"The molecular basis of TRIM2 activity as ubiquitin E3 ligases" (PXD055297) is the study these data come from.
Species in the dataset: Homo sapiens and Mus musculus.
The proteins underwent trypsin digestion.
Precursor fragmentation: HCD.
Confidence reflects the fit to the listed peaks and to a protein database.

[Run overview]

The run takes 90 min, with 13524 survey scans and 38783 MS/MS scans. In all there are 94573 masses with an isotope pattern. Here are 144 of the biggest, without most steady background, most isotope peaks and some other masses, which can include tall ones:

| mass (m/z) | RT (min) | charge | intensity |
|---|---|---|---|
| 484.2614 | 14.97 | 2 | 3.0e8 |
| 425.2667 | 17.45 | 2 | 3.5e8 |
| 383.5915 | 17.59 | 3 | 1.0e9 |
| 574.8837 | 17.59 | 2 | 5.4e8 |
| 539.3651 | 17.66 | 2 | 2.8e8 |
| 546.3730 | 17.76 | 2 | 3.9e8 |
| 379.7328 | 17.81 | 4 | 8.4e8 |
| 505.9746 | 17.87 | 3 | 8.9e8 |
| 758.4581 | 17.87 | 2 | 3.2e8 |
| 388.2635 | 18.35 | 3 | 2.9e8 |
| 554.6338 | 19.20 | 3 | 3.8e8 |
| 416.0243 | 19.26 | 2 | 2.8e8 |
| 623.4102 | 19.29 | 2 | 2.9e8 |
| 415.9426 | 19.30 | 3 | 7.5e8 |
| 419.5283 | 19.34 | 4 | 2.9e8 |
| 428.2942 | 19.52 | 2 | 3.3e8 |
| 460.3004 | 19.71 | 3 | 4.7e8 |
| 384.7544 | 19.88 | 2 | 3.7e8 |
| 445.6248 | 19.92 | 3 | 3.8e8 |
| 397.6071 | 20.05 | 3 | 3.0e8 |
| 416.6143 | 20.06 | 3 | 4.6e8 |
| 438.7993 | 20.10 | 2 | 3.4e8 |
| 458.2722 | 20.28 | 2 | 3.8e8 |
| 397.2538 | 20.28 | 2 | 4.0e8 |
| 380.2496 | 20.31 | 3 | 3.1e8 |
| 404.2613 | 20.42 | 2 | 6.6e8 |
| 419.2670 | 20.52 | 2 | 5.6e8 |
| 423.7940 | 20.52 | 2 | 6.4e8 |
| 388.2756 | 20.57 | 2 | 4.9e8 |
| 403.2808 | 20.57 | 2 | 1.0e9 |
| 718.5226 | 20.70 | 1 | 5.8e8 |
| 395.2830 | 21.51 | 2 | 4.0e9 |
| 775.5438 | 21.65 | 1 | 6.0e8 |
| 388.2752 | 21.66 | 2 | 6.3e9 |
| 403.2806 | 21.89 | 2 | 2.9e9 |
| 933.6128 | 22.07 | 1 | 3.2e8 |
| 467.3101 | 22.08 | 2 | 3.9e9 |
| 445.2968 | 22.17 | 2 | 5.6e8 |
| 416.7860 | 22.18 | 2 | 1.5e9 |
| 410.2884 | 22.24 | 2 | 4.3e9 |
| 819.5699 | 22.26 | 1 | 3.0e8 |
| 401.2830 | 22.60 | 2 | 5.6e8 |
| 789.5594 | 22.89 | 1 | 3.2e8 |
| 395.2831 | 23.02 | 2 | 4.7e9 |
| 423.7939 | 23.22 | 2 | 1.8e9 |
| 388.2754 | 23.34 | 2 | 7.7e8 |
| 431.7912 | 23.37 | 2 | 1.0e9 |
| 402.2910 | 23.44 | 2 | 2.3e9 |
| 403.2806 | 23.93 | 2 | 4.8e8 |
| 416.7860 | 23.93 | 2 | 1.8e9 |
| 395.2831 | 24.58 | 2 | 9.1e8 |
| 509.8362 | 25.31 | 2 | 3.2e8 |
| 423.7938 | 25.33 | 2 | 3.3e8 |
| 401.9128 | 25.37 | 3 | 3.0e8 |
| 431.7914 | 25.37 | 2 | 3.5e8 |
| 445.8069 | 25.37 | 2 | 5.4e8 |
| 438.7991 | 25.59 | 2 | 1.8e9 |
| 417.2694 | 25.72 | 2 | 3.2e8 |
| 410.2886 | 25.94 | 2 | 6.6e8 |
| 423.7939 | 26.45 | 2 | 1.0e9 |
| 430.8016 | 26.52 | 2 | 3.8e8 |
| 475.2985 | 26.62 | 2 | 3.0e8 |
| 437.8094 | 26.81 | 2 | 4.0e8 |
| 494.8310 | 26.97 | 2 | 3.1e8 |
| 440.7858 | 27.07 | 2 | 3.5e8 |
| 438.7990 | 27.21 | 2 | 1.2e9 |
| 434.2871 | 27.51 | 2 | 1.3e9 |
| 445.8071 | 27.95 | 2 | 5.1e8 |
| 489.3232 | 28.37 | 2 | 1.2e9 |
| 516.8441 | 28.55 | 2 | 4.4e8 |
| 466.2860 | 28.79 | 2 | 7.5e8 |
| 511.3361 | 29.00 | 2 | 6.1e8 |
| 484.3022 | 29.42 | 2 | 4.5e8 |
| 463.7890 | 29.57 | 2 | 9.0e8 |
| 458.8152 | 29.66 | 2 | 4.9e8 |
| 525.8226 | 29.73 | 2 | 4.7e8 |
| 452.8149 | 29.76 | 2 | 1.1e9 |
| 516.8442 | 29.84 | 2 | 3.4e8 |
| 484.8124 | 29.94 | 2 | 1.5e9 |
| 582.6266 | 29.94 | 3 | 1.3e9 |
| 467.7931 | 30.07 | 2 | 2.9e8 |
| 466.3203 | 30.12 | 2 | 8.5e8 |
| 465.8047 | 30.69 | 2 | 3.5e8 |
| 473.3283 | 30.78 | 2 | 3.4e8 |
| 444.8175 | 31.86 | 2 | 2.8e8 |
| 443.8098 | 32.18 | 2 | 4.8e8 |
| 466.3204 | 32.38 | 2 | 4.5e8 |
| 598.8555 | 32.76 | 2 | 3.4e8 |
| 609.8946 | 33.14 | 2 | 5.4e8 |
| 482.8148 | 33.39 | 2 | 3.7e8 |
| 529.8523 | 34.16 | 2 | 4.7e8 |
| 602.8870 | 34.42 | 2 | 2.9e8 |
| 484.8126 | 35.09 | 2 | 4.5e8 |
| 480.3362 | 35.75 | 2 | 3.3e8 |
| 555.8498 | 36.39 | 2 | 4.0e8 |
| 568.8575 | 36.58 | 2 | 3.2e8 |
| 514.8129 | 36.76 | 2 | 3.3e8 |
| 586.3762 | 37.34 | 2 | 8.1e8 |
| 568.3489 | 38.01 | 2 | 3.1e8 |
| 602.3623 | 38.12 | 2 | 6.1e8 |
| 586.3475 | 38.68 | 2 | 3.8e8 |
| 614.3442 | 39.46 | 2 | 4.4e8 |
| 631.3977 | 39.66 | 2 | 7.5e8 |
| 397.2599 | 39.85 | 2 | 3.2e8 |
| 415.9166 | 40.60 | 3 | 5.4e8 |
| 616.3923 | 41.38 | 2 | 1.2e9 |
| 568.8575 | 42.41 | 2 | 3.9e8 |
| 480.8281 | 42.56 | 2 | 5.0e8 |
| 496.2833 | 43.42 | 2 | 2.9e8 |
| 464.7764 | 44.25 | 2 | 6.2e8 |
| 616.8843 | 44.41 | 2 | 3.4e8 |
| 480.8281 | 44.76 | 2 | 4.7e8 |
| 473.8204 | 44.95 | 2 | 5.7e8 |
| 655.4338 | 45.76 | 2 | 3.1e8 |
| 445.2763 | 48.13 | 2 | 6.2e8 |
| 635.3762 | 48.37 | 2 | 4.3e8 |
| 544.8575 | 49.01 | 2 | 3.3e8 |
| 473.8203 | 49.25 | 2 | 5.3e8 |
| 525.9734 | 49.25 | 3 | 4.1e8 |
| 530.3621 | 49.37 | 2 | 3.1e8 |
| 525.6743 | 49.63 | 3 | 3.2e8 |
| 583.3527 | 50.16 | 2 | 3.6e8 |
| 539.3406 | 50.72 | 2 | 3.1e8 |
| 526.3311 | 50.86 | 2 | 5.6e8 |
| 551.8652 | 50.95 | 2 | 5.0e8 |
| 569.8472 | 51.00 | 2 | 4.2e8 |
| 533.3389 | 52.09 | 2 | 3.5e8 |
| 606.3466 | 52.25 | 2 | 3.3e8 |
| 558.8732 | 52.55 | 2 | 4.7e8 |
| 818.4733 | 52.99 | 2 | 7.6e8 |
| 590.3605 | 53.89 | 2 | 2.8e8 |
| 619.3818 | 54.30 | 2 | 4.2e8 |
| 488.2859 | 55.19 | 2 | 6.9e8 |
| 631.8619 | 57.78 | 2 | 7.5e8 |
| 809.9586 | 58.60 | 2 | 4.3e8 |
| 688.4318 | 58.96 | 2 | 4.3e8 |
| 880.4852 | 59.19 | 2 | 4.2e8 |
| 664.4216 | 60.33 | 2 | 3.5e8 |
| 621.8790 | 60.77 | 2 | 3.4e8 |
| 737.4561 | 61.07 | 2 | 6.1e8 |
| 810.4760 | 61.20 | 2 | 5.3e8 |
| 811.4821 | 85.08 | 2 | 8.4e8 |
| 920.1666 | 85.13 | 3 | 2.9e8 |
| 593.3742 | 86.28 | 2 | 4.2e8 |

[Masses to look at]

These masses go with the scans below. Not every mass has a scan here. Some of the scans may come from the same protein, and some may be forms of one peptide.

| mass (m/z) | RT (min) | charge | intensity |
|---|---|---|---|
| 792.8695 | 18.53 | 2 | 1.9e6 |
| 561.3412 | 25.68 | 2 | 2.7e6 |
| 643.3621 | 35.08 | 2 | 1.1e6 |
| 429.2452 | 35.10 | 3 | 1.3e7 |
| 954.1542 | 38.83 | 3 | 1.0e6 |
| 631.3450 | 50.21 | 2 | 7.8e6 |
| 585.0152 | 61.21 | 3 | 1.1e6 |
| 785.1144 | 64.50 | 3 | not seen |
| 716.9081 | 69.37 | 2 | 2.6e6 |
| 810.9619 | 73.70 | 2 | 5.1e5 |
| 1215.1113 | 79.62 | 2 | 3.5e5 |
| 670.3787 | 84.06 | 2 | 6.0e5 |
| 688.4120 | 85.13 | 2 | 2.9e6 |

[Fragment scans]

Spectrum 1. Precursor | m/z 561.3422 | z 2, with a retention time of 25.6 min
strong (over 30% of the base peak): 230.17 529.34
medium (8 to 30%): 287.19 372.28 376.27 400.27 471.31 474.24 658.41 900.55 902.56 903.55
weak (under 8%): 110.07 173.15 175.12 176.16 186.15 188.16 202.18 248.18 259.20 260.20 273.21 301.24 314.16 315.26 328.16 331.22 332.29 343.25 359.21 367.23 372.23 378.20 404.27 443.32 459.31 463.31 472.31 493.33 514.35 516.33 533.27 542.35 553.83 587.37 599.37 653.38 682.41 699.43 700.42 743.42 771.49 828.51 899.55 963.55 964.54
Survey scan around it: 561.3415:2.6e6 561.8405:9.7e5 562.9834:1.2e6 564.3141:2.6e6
Annotated peaks: 230.17 = cleaved tag | 259.20 = a1 | 287.19 = b1 | 372.28 = a2 | 376.27 = y1 | 400.27 = b2 | 443.32 = a3 | 459.31 = y2-CH4SO | 471.31 = b3 | 516.33 = y3-CH4SO | 529.34 = precursor-CH4SO²⁺ | 542.35 = b4 | 587.37 = y4-CH4SO | 599.37 = b5 | 658.41 = y5-CH4SO | 682.41 = b6-CH4SO | 771.49 = y6-CH4SO
Rank 1: [+229.1629]-GIAAGM[+15.9949]K[+229.1629], almost certain
Protein: Ephrin type-B receptor 2 (Ephb2, P54763) (or a close relative)

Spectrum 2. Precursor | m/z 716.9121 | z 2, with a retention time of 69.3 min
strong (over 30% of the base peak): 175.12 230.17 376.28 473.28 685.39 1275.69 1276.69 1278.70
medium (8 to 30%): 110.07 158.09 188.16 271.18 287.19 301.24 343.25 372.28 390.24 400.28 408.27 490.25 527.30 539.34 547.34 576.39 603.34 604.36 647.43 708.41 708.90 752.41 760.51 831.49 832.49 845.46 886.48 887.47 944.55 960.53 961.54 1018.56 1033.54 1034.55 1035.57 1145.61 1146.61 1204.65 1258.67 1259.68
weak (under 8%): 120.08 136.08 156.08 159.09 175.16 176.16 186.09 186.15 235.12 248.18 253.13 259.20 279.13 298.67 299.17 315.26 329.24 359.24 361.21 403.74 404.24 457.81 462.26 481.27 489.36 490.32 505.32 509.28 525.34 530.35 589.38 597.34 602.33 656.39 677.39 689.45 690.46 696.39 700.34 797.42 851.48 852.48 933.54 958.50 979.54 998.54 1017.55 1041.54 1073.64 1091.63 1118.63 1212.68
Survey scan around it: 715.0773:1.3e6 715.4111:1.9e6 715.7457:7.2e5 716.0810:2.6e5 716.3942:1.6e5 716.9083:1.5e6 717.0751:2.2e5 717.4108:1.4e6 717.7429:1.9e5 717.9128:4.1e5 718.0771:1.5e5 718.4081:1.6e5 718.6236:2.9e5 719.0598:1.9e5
Annotated peaks: 120.08 = imm(F) | 158.09 = y1-NH3 | 175.12 = y1 | 230.17 = cleaved tag | 259.20 = a1 | 271.18 = y2-NH3 | 287.19 = b1 | 299.17 = int. GQL | 372.28 = a2 | 400.28 = b2 | 473.28 = y4 | 547.34 = b3 | 602.33 = y5 | 604.36 = b4 | 831.49 = b6 | 886.48 = y8 | 960.53 = b7 | 1017.55 = b8 | 1033.54 = y9 | 1145.61 = b9 | 1146.61 = y10
Rank 1: [+229.1629]-GLFGLNEGQLR, almost certain
Protein: Zinc finger CCCH-type antiviral protein 1-like (Zc3hav1l, Q8BFR1)

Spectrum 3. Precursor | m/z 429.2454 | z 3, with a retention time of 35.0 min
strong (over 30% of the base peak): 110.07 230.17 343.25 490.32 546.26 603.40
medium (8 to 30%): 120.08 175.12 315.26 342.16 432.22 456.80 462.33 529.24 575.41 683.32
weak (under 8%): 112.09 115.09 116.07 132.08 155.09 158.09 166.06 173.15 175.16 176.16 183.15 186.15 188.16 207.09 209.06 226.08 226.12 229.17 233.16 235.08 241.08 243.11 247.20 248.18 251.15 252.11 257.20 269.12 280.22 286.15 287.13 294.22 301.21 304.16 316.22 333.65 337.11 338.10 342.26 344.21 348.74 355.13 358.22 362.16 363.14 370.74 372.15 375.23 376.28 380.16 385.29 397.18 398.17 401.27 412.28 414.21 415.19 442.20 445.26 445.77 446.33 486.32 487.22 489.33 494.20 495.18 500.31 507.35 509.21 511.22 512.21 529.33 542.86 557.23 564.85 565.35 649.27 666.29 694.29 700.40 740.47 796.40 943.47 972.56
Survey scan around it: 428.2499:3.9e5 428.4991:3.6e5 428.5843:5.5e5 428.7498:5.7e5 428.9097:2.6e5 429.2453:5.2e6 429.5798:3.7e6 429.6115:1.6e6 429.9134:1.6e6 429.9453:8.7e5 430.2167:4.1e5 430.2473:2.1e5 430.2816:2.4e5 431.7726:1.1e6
Annotated peaks: 110.07 = imm(H) | 112.09 = imm(R-NH3) | 120.08 = imm(F) | 158.09 = y1-NH3 | 175.12 = y1 | 230.17 = cleaved tag | 243.11 = int. NQ | 251.15 = int. IH | 252.11 = int. HN | 286.15 = y2-H2O | 287.13 = y2-NH3 | 304.16 = y2 | 315.26 = a1 | 333.65 = y5-NH3²⁺ | 342.16 = y5²⁺ | 343.25 = b1 | 370.74 = b4²⁺ | 372.15 = int. NQE | 414.21 = y3-H2O | 415.19 = y3-NH3 | 432.22 = y3 | 462.33 = a2 | 490.32 = b2 | 509.21 = int. HNQE | 529.24 = y4-NH3 | 546.26 = y4 | 575.41 = a3 | 603.40 = b3 | 666.29 = y5-NH3 | 683.32 = y5 | 740.47 = b4 | 796.40 = y6 | 943.47 = y7
Rank 1: [+229.1629]-LFIHNQER, almost certain
Protein: Procollagen-lysine,2-oxoglutarate 5-dioxygenase 1 (Plod1, Q9R0E2)

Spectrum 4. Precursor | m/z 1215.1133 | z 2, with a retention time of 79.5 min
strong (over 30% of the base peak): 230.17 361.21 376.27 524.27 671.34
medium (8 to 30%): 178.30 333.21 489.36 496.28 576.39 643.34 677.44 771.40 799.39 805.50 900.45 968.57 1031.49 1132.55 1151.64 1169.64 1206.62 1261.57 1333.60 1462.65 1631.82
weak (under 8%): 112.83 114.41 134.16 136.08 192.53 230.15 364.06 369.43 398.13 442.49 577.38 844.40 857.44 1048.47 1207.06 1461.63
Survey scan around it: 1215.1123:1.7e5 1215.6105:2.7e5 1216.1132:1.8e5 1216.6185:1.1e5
Annotated peaks: 136.08 = imm(Y) | 230.17 = cleaved tag | 333.21 = a1 | 361.21 = b1 | 376.27 = y1 | 489.36 = y2 | 496.28 = a2 | 524.27 = b2 | 576.39 = y3 | 643.34 = a3 | 671.34 = b3 | 677.44 = y4 | 771.40 = a4 | 799.39 = b4 | 805.50 = y5 | 900.45 = b5 | 968.57 = y6 | 1031.49 = b6 | 1132.55 = b7 | 1151.64 = y8-NH3 | 1206.62 = precursor-NH3²⁺ | 1261.57 = b8
Rank 1: [+229.1629]-MYFQTMTEAEYQTSIK[+229.1629], almost certain
Protein: Ephrin type-B receptor 2 (Ephb2, P54763)

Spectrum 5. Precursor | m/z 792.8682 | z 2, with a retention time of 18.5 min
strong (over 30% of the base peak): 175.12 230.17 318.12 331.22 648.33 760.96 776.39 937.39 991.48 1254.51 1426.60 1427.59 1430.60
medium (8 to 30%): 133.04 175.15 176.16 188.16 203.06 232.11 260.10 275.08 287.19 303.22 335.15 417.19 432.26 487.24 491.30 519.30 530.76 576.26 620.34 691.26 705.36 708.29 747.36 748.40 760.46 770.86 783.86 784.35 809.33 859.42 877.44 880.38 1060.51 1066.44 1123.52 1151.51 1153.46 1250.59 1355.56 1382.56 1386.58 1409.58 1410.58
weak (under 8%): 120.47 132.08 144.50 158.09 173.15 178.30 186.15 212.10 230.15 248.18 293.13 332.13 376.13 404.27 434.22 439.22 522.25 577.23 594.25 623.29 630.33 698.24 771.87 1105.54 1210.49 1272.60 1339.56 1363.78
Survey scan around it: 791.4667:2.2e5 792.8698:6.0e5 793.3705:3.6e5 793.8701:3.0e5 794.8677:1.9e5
Annotated peaks: 133.04 = imm(C(cam)) | 158.09 = y1-NH3 | 175.12 = y1 | 230.17 = cleaved tag | 232.11 = int. C[+57.0215]V-CO | 260.10 = int. C[+57.0215]V | 275.08 = int. NC[+57.0215] | 303.22 = a1 | 318.12 = y2-NH3 | 331.22 = b1 | 335.15 = y2 | 404.27 = a2 | 417.19 = y3-NH3 | 432.26 = b2 | 434.22 = y3 | 491.30 = a3 | 519.30 = b3 | 577.23 = y10²⁺ | 594.25 = y4 | 620.34 = a4 | 630.33 = b4-H2O | 648.33 = b4 | 691.26 = y5-NH3 | 705.36 = b5 | 708.29 = y5 | 748.40 = a6 | 776.39 = b6 | 783.86 = precursor-H2O²⁺ | 784.35 = precursor-NH3²⁺ | 809.33 = y6 | 859.42 = b7-H2O | 877.44 = b7 | 880.38 = y7 | 937.39 = y8 | 991.48 = b8 | 1066.44 = y9 | 1123.52 = a9 | 1151.51 = b9 | 1153.46 = y10 | 1250.59 = b10 | 1254.51 = y11
Rank 1: [+229.1629]-TTSEGATNC[+57.0215]VC[+57.0215]R, almost certain
Protein: Ephrin type-B receptor 2 (Ephb2, P54763)

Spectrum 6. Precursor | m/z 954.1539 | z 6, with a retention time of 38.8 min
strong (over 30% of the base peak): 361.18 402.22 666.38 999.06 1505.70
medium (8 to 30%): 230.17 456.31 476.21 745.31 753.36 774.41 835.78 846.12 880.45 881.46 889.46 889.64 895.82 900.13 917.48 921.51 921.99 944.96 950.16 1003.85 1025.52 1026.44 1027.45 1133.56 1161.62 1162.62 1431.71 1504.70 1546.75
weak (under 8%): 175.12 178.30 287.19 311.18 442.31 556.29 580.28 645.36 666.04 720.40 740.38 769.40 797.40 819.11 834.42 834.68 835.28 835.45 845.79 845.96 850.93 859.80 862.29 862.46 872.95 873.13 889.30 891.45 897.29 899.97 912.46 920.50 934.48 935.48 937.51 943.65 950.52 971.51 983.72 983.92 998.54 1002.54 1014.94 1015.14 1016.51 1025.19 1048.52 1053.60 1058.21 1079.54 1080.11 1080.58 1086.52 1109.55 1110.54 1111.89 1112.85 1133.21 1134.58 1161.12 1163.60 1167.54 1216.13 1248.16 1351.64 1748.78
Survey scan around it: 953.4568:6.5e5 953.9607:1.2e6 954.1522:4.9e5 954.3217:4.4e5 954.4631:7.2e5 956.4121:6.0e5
Annotated peaks: no assignments
Rank 1: unassigned
A peptide near this m/z would explain some peaks: [+229.1629]-GDPGPSGPPGIPGDDGER, 2+, precursor 953.46. Ions: 175.12 = y1 | 361.18 = y3 | 402.22 = b2 | 476.21 = y4 | 556.29 = b4 | 745.31 = y7 | 797.40 = b7 | 1048.52 = b10 | 1504.70 = y16

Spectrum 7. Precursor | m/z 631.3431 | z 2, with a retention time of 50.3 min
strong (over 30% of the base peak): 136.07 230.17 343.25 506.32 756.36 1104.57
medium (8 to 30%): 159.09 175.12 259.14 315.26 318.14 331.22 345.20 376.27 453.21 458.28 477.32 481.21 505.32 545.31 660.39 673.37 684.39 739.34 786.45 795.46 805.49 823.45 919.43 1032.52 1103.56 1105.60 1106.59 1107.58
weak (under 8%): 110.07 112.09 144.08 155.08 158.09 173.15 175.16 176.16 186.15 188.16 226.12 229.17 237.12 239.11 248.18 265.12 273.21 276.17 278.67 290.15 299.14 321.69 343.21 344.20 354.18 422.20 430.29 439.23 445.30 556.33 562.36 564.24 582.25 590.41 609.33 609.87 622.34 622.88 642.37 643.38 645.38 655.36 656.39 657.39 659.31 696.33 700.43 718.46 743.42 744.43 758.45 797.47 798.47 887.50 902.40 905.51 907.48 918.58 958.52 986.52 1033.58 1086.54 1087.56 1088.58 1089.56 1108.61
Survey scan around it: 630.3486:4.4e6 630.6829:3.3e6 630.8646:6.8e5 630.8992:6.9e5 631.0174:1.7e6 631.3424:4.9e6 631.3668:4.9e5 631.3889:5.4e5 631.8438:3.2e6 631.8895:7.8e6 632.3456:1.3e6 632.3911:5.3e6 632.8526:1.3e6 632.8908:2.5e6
Annotated peaks: 112.09 = imm(R-NH3) | 136.07 = imm(Y) | 158.09 = y1-NH3 | 175.12 = y1 | 230.17 = cleaved tag | 259.14 = y2-NH3 | 276.17 = y2 | 315.26 = a1 | 318.14 = int. YPG | 343.25 = b1 | 422.20 = y3-NH3 | 439.23 = y3 | 481.21 = int. YPGY | 506.32 = b2 | 582.25 = int. PGYYT | 622.34 = precursor-H2O²⁺ | 642.37 = b4-H2O | 659.31 = y5 | 660.39 = b4 | 739.34 = y6-NH3 | 756.36 = y6 | 795.46 = a5 | 823.45 = b5 | 902.40 = y7-NH3 | 919.43 = y7 | 958.52 = a6 | 986.52 = b6 | 1087.56 = b7
Rank 1: [+229.1629]-LYPGYYTR, almost certain
Protein: Procollagen-lysine,2-oxoglutarate 5-dioxygenase 1 (Plod1, Q9R0E2)
Apparently also in the isolation window: [+229.1629]-TPQQLWYTHEK[+229.1629], 3+, precursor 630.35. Ions: 376.27 = y1 | 505.32 = y2 | 556.33 = b3 | 684.39 = b4 | 743.42 = y4 | 797.47 = b5

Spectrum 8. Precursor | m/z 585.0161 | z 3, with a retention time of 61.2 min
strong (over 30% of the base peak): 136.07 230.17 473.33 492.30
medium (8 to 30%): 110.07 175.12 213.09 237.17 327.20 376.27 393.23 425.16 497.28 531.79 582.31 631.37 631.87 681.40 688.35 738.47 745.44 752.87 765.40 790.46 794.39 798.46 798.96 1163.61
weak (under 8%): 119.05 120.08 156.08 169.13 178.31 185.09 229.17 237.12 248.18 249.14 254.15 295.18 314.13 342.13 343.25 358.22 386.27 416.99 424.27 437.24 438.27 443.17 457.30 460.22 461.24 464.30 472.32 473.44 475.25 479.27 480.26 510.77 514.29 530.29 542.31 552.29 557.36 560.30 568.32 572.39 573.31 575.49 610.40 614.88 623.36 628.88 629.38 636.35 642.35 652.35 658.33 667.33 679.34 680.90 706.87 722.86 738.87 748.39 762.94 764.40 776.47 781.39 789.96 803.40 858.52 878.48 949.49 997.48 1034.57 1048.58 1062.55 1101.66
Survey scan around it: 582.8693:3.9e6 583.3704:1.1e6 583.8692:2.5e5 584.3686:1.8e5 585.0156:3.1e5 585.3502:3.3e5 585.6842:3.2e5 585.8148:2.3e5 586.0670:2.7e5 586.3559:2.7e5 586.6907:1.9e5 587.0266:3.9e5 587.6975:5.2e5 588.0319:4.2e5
Annotated peaks: 136.07 = imm(Y) | 175.12 = y1 | 230.17 = cleaved tag | 249.14 = y4²⁺ | 254.15 = int. PVG | 327.20 = y5²⁺ | 393.23 = b1 | 464.30 = a2 | 479.27 = y4-H2O | 480.26 = y4-NH3 | 492.30 = b2 | 497.28 = y4 | 628.88 = b9²⁺ | 629.38 = b9²⁺ 13C | 631.37 = y11²⁺ | 631.87 = y11²⁺ 13C | 636.35 = y5-NH3 | 680.90 = y12²⁺ | 745.44 = b5 | 765.40 = y6-NH3 | 789.96 = b12²⁺ | 858.52 = b6 | 878.48 = y7-NH3 | 1048.58 = y9-NH3
Rank 1: [+229.1629]-YVPVGLLERPPQR, almost certain
Protein: tRNA-dihydrouridine(47) synthase [NAD(P)(+)]-like (Dus3l, Q91XI1)

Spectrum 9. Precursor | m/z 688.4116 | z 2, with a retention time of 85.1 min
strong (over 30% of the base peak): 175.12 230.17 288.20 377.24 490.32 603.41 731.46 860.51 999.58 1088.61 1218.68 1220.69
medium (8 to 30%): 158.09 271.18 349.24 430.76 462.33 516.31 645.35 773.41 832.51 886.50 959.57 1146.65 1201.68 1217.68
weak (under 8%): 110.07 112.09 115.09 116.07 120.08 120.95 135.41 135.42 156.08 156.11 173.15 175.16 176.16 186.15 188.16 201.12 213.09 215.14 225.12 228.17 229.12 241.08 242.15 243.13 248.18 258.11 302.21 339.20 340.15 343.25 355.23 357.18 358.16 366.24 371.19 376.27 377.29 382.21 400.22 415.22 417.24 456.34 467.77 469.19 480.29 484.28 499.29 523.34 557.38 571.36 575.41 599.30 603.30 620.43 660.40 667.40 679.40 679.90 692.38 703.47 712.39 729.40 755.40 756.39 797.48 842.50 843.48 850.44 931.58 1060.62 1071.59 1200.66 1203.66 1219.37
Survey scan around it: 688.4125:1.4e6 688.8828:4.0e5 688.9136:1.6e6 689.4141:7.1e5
Annotated peaks: 112.09 = imm(R-NH3) | 120.08 = imm(F) | 158.09 = y1-NH3 | 175.12 = y1 | 201.12 = int. EV-CO | 215.14 = int. EL-CO | 225.12 = int. EL-H2O | 229.12 = int. EV | 230.17 = cleaved tag | 242.15 = int. LQ | 243.13 = int. EL | 258.11 = int. QE | 271.18 = y2-NH3 | 288.20 = y2 | 340.15 = int. EVE-H2O | 349.24 = a1 | 355.23 = int. LLQ | 357.18 = int. QEV | 358.16 = int. EVE | 371.19 = int. LQE | 377.24 = b1 | 400.22 = y3-NH3 | 417.24 = y3 | 462.33 = a2 | 484.28 = int. LLQE | 490.32 = b2 | 499.29 = y4-NH3 | 516.31 = y4 | 575.41 = a3 | 603.41 = b3 | 645.35 = y5 | 679.40 = precursor-H2O²⁺ | 679.90 = precursor-NH3²⁺ | 703.47 = a4 | 731.46 = b4 | 755.40 = y6-H2O | 756.39 = y6-NH3 | 773.41 = y6 | 832.51 = a5 | 842.50 = b5-H2O | 843.48 = b5-NH3 | 860.51 = b5 | 886.50 = y7 | 931.58 = a6 | 959.57 = b6 | 999.58 = y8 | 1060.62 = a7 | 1071.59 = b7-NH3 | 1088.61 = b7
Rank 1: [+229.1629]-FLLQEVELR, almost certain
Protein: Zinc finger CCCH-type antiviral protein 1-like (Zc3hav1l, Q8BFR1)

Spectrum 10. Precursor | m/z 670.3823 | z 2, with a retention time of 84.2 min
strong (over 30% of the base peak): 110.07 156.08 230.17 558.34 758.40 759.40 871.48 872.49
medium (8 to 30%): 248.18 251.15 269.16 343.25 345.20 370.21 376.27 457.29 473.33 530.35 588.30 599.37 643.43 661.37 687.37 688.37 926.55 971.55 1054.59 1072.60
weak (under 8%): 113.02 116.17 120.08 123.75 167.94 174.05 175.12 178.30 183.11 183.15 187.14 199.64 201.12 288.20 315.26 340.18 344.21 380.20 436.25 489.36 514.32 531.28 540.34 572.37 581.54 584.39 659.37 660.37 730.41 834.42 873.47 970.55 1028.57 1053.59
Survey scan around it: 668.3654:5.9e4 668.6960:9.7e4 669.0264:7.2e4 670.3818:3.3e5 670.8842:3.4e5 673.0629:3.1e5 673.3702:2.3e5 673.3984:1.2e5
Annotated peaks: 110.07 = imm(H) | 156.08 = y1 | 230.17 = cleaved tag | 251.15 = y2-H2O | 269.16 = y2 | 345.20 = b1 | 370.21 = y3 | 531.28 = b2 | 588.30 = b3 | 659.37 = a4 | 661.37 = precursor-H2O²⁺ | 687.37 = b4 | 758.40 = b5 | 871.48 = b6 | 970.55 = b7 | 1053.59 = b8-H2O
Rank 1: [+229.1629]-DWGVALVTLH, almost certain
Protein: tRNA-dihydrouridine(47) synthase [NAD(P)(+)]-like (Dus3l, Q91XI1)

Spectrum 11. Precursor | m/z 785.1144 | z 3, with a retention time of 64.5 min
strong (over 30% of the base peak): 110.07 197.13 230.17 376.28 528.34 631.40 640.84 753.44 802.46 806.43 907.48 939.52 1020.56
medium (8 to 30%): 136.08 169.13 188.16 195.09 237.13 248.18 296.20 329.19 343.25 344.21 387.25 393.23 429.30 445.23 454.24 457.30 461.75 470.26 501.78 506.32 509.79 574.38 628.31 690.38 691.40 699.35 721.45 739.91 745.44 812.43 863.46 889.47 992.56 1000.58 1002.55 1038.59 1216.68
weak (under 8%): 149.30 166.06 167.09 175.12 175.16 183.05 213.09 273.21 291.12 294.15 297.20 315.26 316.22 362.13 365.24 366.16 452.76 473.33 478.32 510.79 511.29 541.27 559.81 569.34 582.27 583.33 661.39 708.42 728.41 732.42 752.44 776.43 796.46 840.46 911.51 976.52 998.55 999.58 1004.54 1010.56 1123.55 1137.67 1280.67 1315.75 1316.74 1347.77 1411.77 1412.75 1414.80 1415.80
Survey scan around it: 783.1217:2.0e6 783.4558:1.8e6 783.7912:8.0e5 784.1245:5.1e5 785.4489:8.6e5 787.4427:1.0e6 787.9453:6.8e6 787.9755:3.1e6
Annotated peaks: 110.07 = imm(H) | 136.08 = imm(Y) | 167.09 = int. HG-CO | 169.13 = int. PV-CO | 195.09 = int. HG | 197.13 = int. PV | 230.17 = cleaved tag | 237.13 = int. VH | 294.15 = int. VHG | 296.20 = int. PVV | 316.22 = a1 | 344.21 = b1 | 366.16 = int. HGNG | 376.28 = y1 | 429.30 = a2 | 457.30 = b2 | 461.75 = y7-NH3²⁺ | 470.26 = y7²⁺ | 511.29 = y8-NH3²⁺ | 528.34 = b3 | 569.34 = y9²⁺ | 574.38 = y3 | 631.40 = y4 | 691.40 = b4 | 728.41 = y5-NH3 | 745.44 = y5 | 802.46 = y6 | 806.43 = b5 | 889.47 = b6-H2O | 907.48 = b6 | 939.52 = y7 | 992.56 = a7 | 1002.55 = b7-H2O | 1020.56 = b7 | 1038.59 = y8 | 1137.67 = y9 | 1216.68 = b9 | 1315.75 = b10 | 1316.74 = y11-NH3
Rank 1: [+229.1629]-NLAYDTLPVVVHGNGPTK[+229.1629], almost certain
Protein: Procollagen-lysine,2-oxoglutarate 5-dioxygenase 1 (Plod1, Q9R0E2)

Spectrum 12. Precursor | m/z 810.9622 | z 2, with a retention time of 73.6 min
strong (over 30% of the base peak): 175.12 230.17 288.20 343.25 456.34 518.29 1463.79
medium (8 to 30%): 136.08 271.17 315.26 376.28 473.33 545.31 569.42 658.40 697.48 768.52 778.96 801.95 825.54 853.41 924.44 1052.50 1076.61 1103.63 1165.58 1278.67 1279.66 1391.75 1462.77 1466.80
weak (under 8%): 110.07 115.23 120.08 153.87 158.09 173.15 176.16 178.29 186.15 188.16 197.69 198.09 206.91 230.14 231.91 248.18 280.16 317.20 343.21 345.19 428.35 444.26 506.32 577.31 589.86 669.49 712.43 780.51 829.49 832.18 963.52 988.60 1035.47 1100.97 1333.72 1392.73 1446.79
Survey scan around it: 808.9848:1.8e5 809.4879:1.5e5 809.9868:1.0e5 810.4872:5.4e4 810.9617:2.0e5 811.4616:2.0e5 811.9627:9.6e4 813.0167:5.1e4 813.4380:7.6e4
Annotated peaks: 136.08 = imm(Y) | 158.09 = y1-NH3 | 175.12 = y1 | 230.17 = cleaved tag | 271.17 = y2-NH3 | 288.20 = y2 | 315.26 = a1 | 343.25 = b1 | 456.34 = b2 | 518.29 = y4 | 569.42 = b3 | 669.49 = a4 | 697.48 = b4 | 768.52 = b5 | 801.95 = precursor-H2O²⁺ | 825.54 = b6 | 853.41 = y7 | 924.44 = y8 | 988.60 = b7 | 1035.47 = y9-NH3 | 1052.50 = y9 | 1103.63 = b8 | 1165.58 = y10 | 1278.67 = y11 | 1333.72 = b10 | 1446.79 = b11
Rank 1: [+229.1629]-LLLQAGYDTELR, almost certain
Protein: Protein phosphatase 1 regulatory subunit 12C (Ppp1r12c, Q3UMT1)

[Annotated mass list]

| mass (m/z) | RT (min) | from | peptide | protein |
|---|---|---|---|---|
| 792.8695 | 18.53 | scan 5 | [+229.1629]-TTSEGATNC[+57.0215]VC[+57.0215]R | Ephb2 |
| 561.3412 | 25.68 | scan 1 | [+229.1629]-GIAAGM[+15.9949]K[+229.1629] | Ephb2 (or a close relative) |
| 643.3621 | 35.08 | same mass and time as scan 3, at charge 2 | [+229.1629]-LFIHNQER | Plod1 |
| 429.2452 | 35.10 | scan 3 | [+229.1629]-LFIHNQER | Plod1 |
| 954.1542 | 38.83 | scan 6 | unknown | - |
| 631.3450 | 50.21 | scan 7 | [+229.1629]-LYPGYYTR | Plod1 |
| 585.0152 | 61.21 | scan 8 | [+229.1629]-YVPVGLLERPPQR | Dus3l |
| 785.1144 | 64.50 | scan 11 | [+229.1629]-NLAYDTLPVVVHGNGPTK[+229.1629] | Plod1 |
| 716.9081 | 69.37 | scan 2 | [+229.1629]-GLFGLNEGQLR | Zc3hav1l |
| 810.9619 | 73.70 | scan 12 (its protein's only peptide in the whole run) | [+229.1629]-LLLQAGYDTELR | Ppp1r12c (rests on one peptide) |
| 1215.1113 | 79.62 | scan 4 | [+229.1629]-MYFQTMTEAEYQTSIK[+229.1629] | Ephb2 |
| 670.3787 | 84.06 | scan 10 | [+229.1629]-DWGVALVTLH | Dus3l |
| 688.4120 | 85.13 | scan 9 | [+229.1629]-FLLQEVELR | Zc3hav1l |

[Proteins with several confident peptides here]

- Scans 1, 4 and 5: 3 peptides of Ephrin type-B receptor 2 (Ephb2, P54763). These scans cover residues 295-306, 523-538 and 729-735 of its 986 residues. 1 of the peptides could also come from a close relative.
- Scans 2 and 9: 2 peptides of Zinc finger CCCH-type antiviral protein 1-like (Zc3hav1l, Q8BFR1). These scans cover residues 49-57 and 148-158 of its 296 residues.
- Scans 3, 7 and 11: 3 peptides of Procollagen-lysine,2-oxoglutarate 5-dioxygenase 1 (Plod1, Q9R0E2). These scans cover residues 231-248, 321-328 and 628-635 of its 728 residues.
- Scans 8 and 10: 2 peptides of tRNA-dihydrouridine(47) synthase [NAD(P)(+)]-like (Dus3l, Q91XI1). These scans cover residues 443-452 and 572-584 of its 637 residues.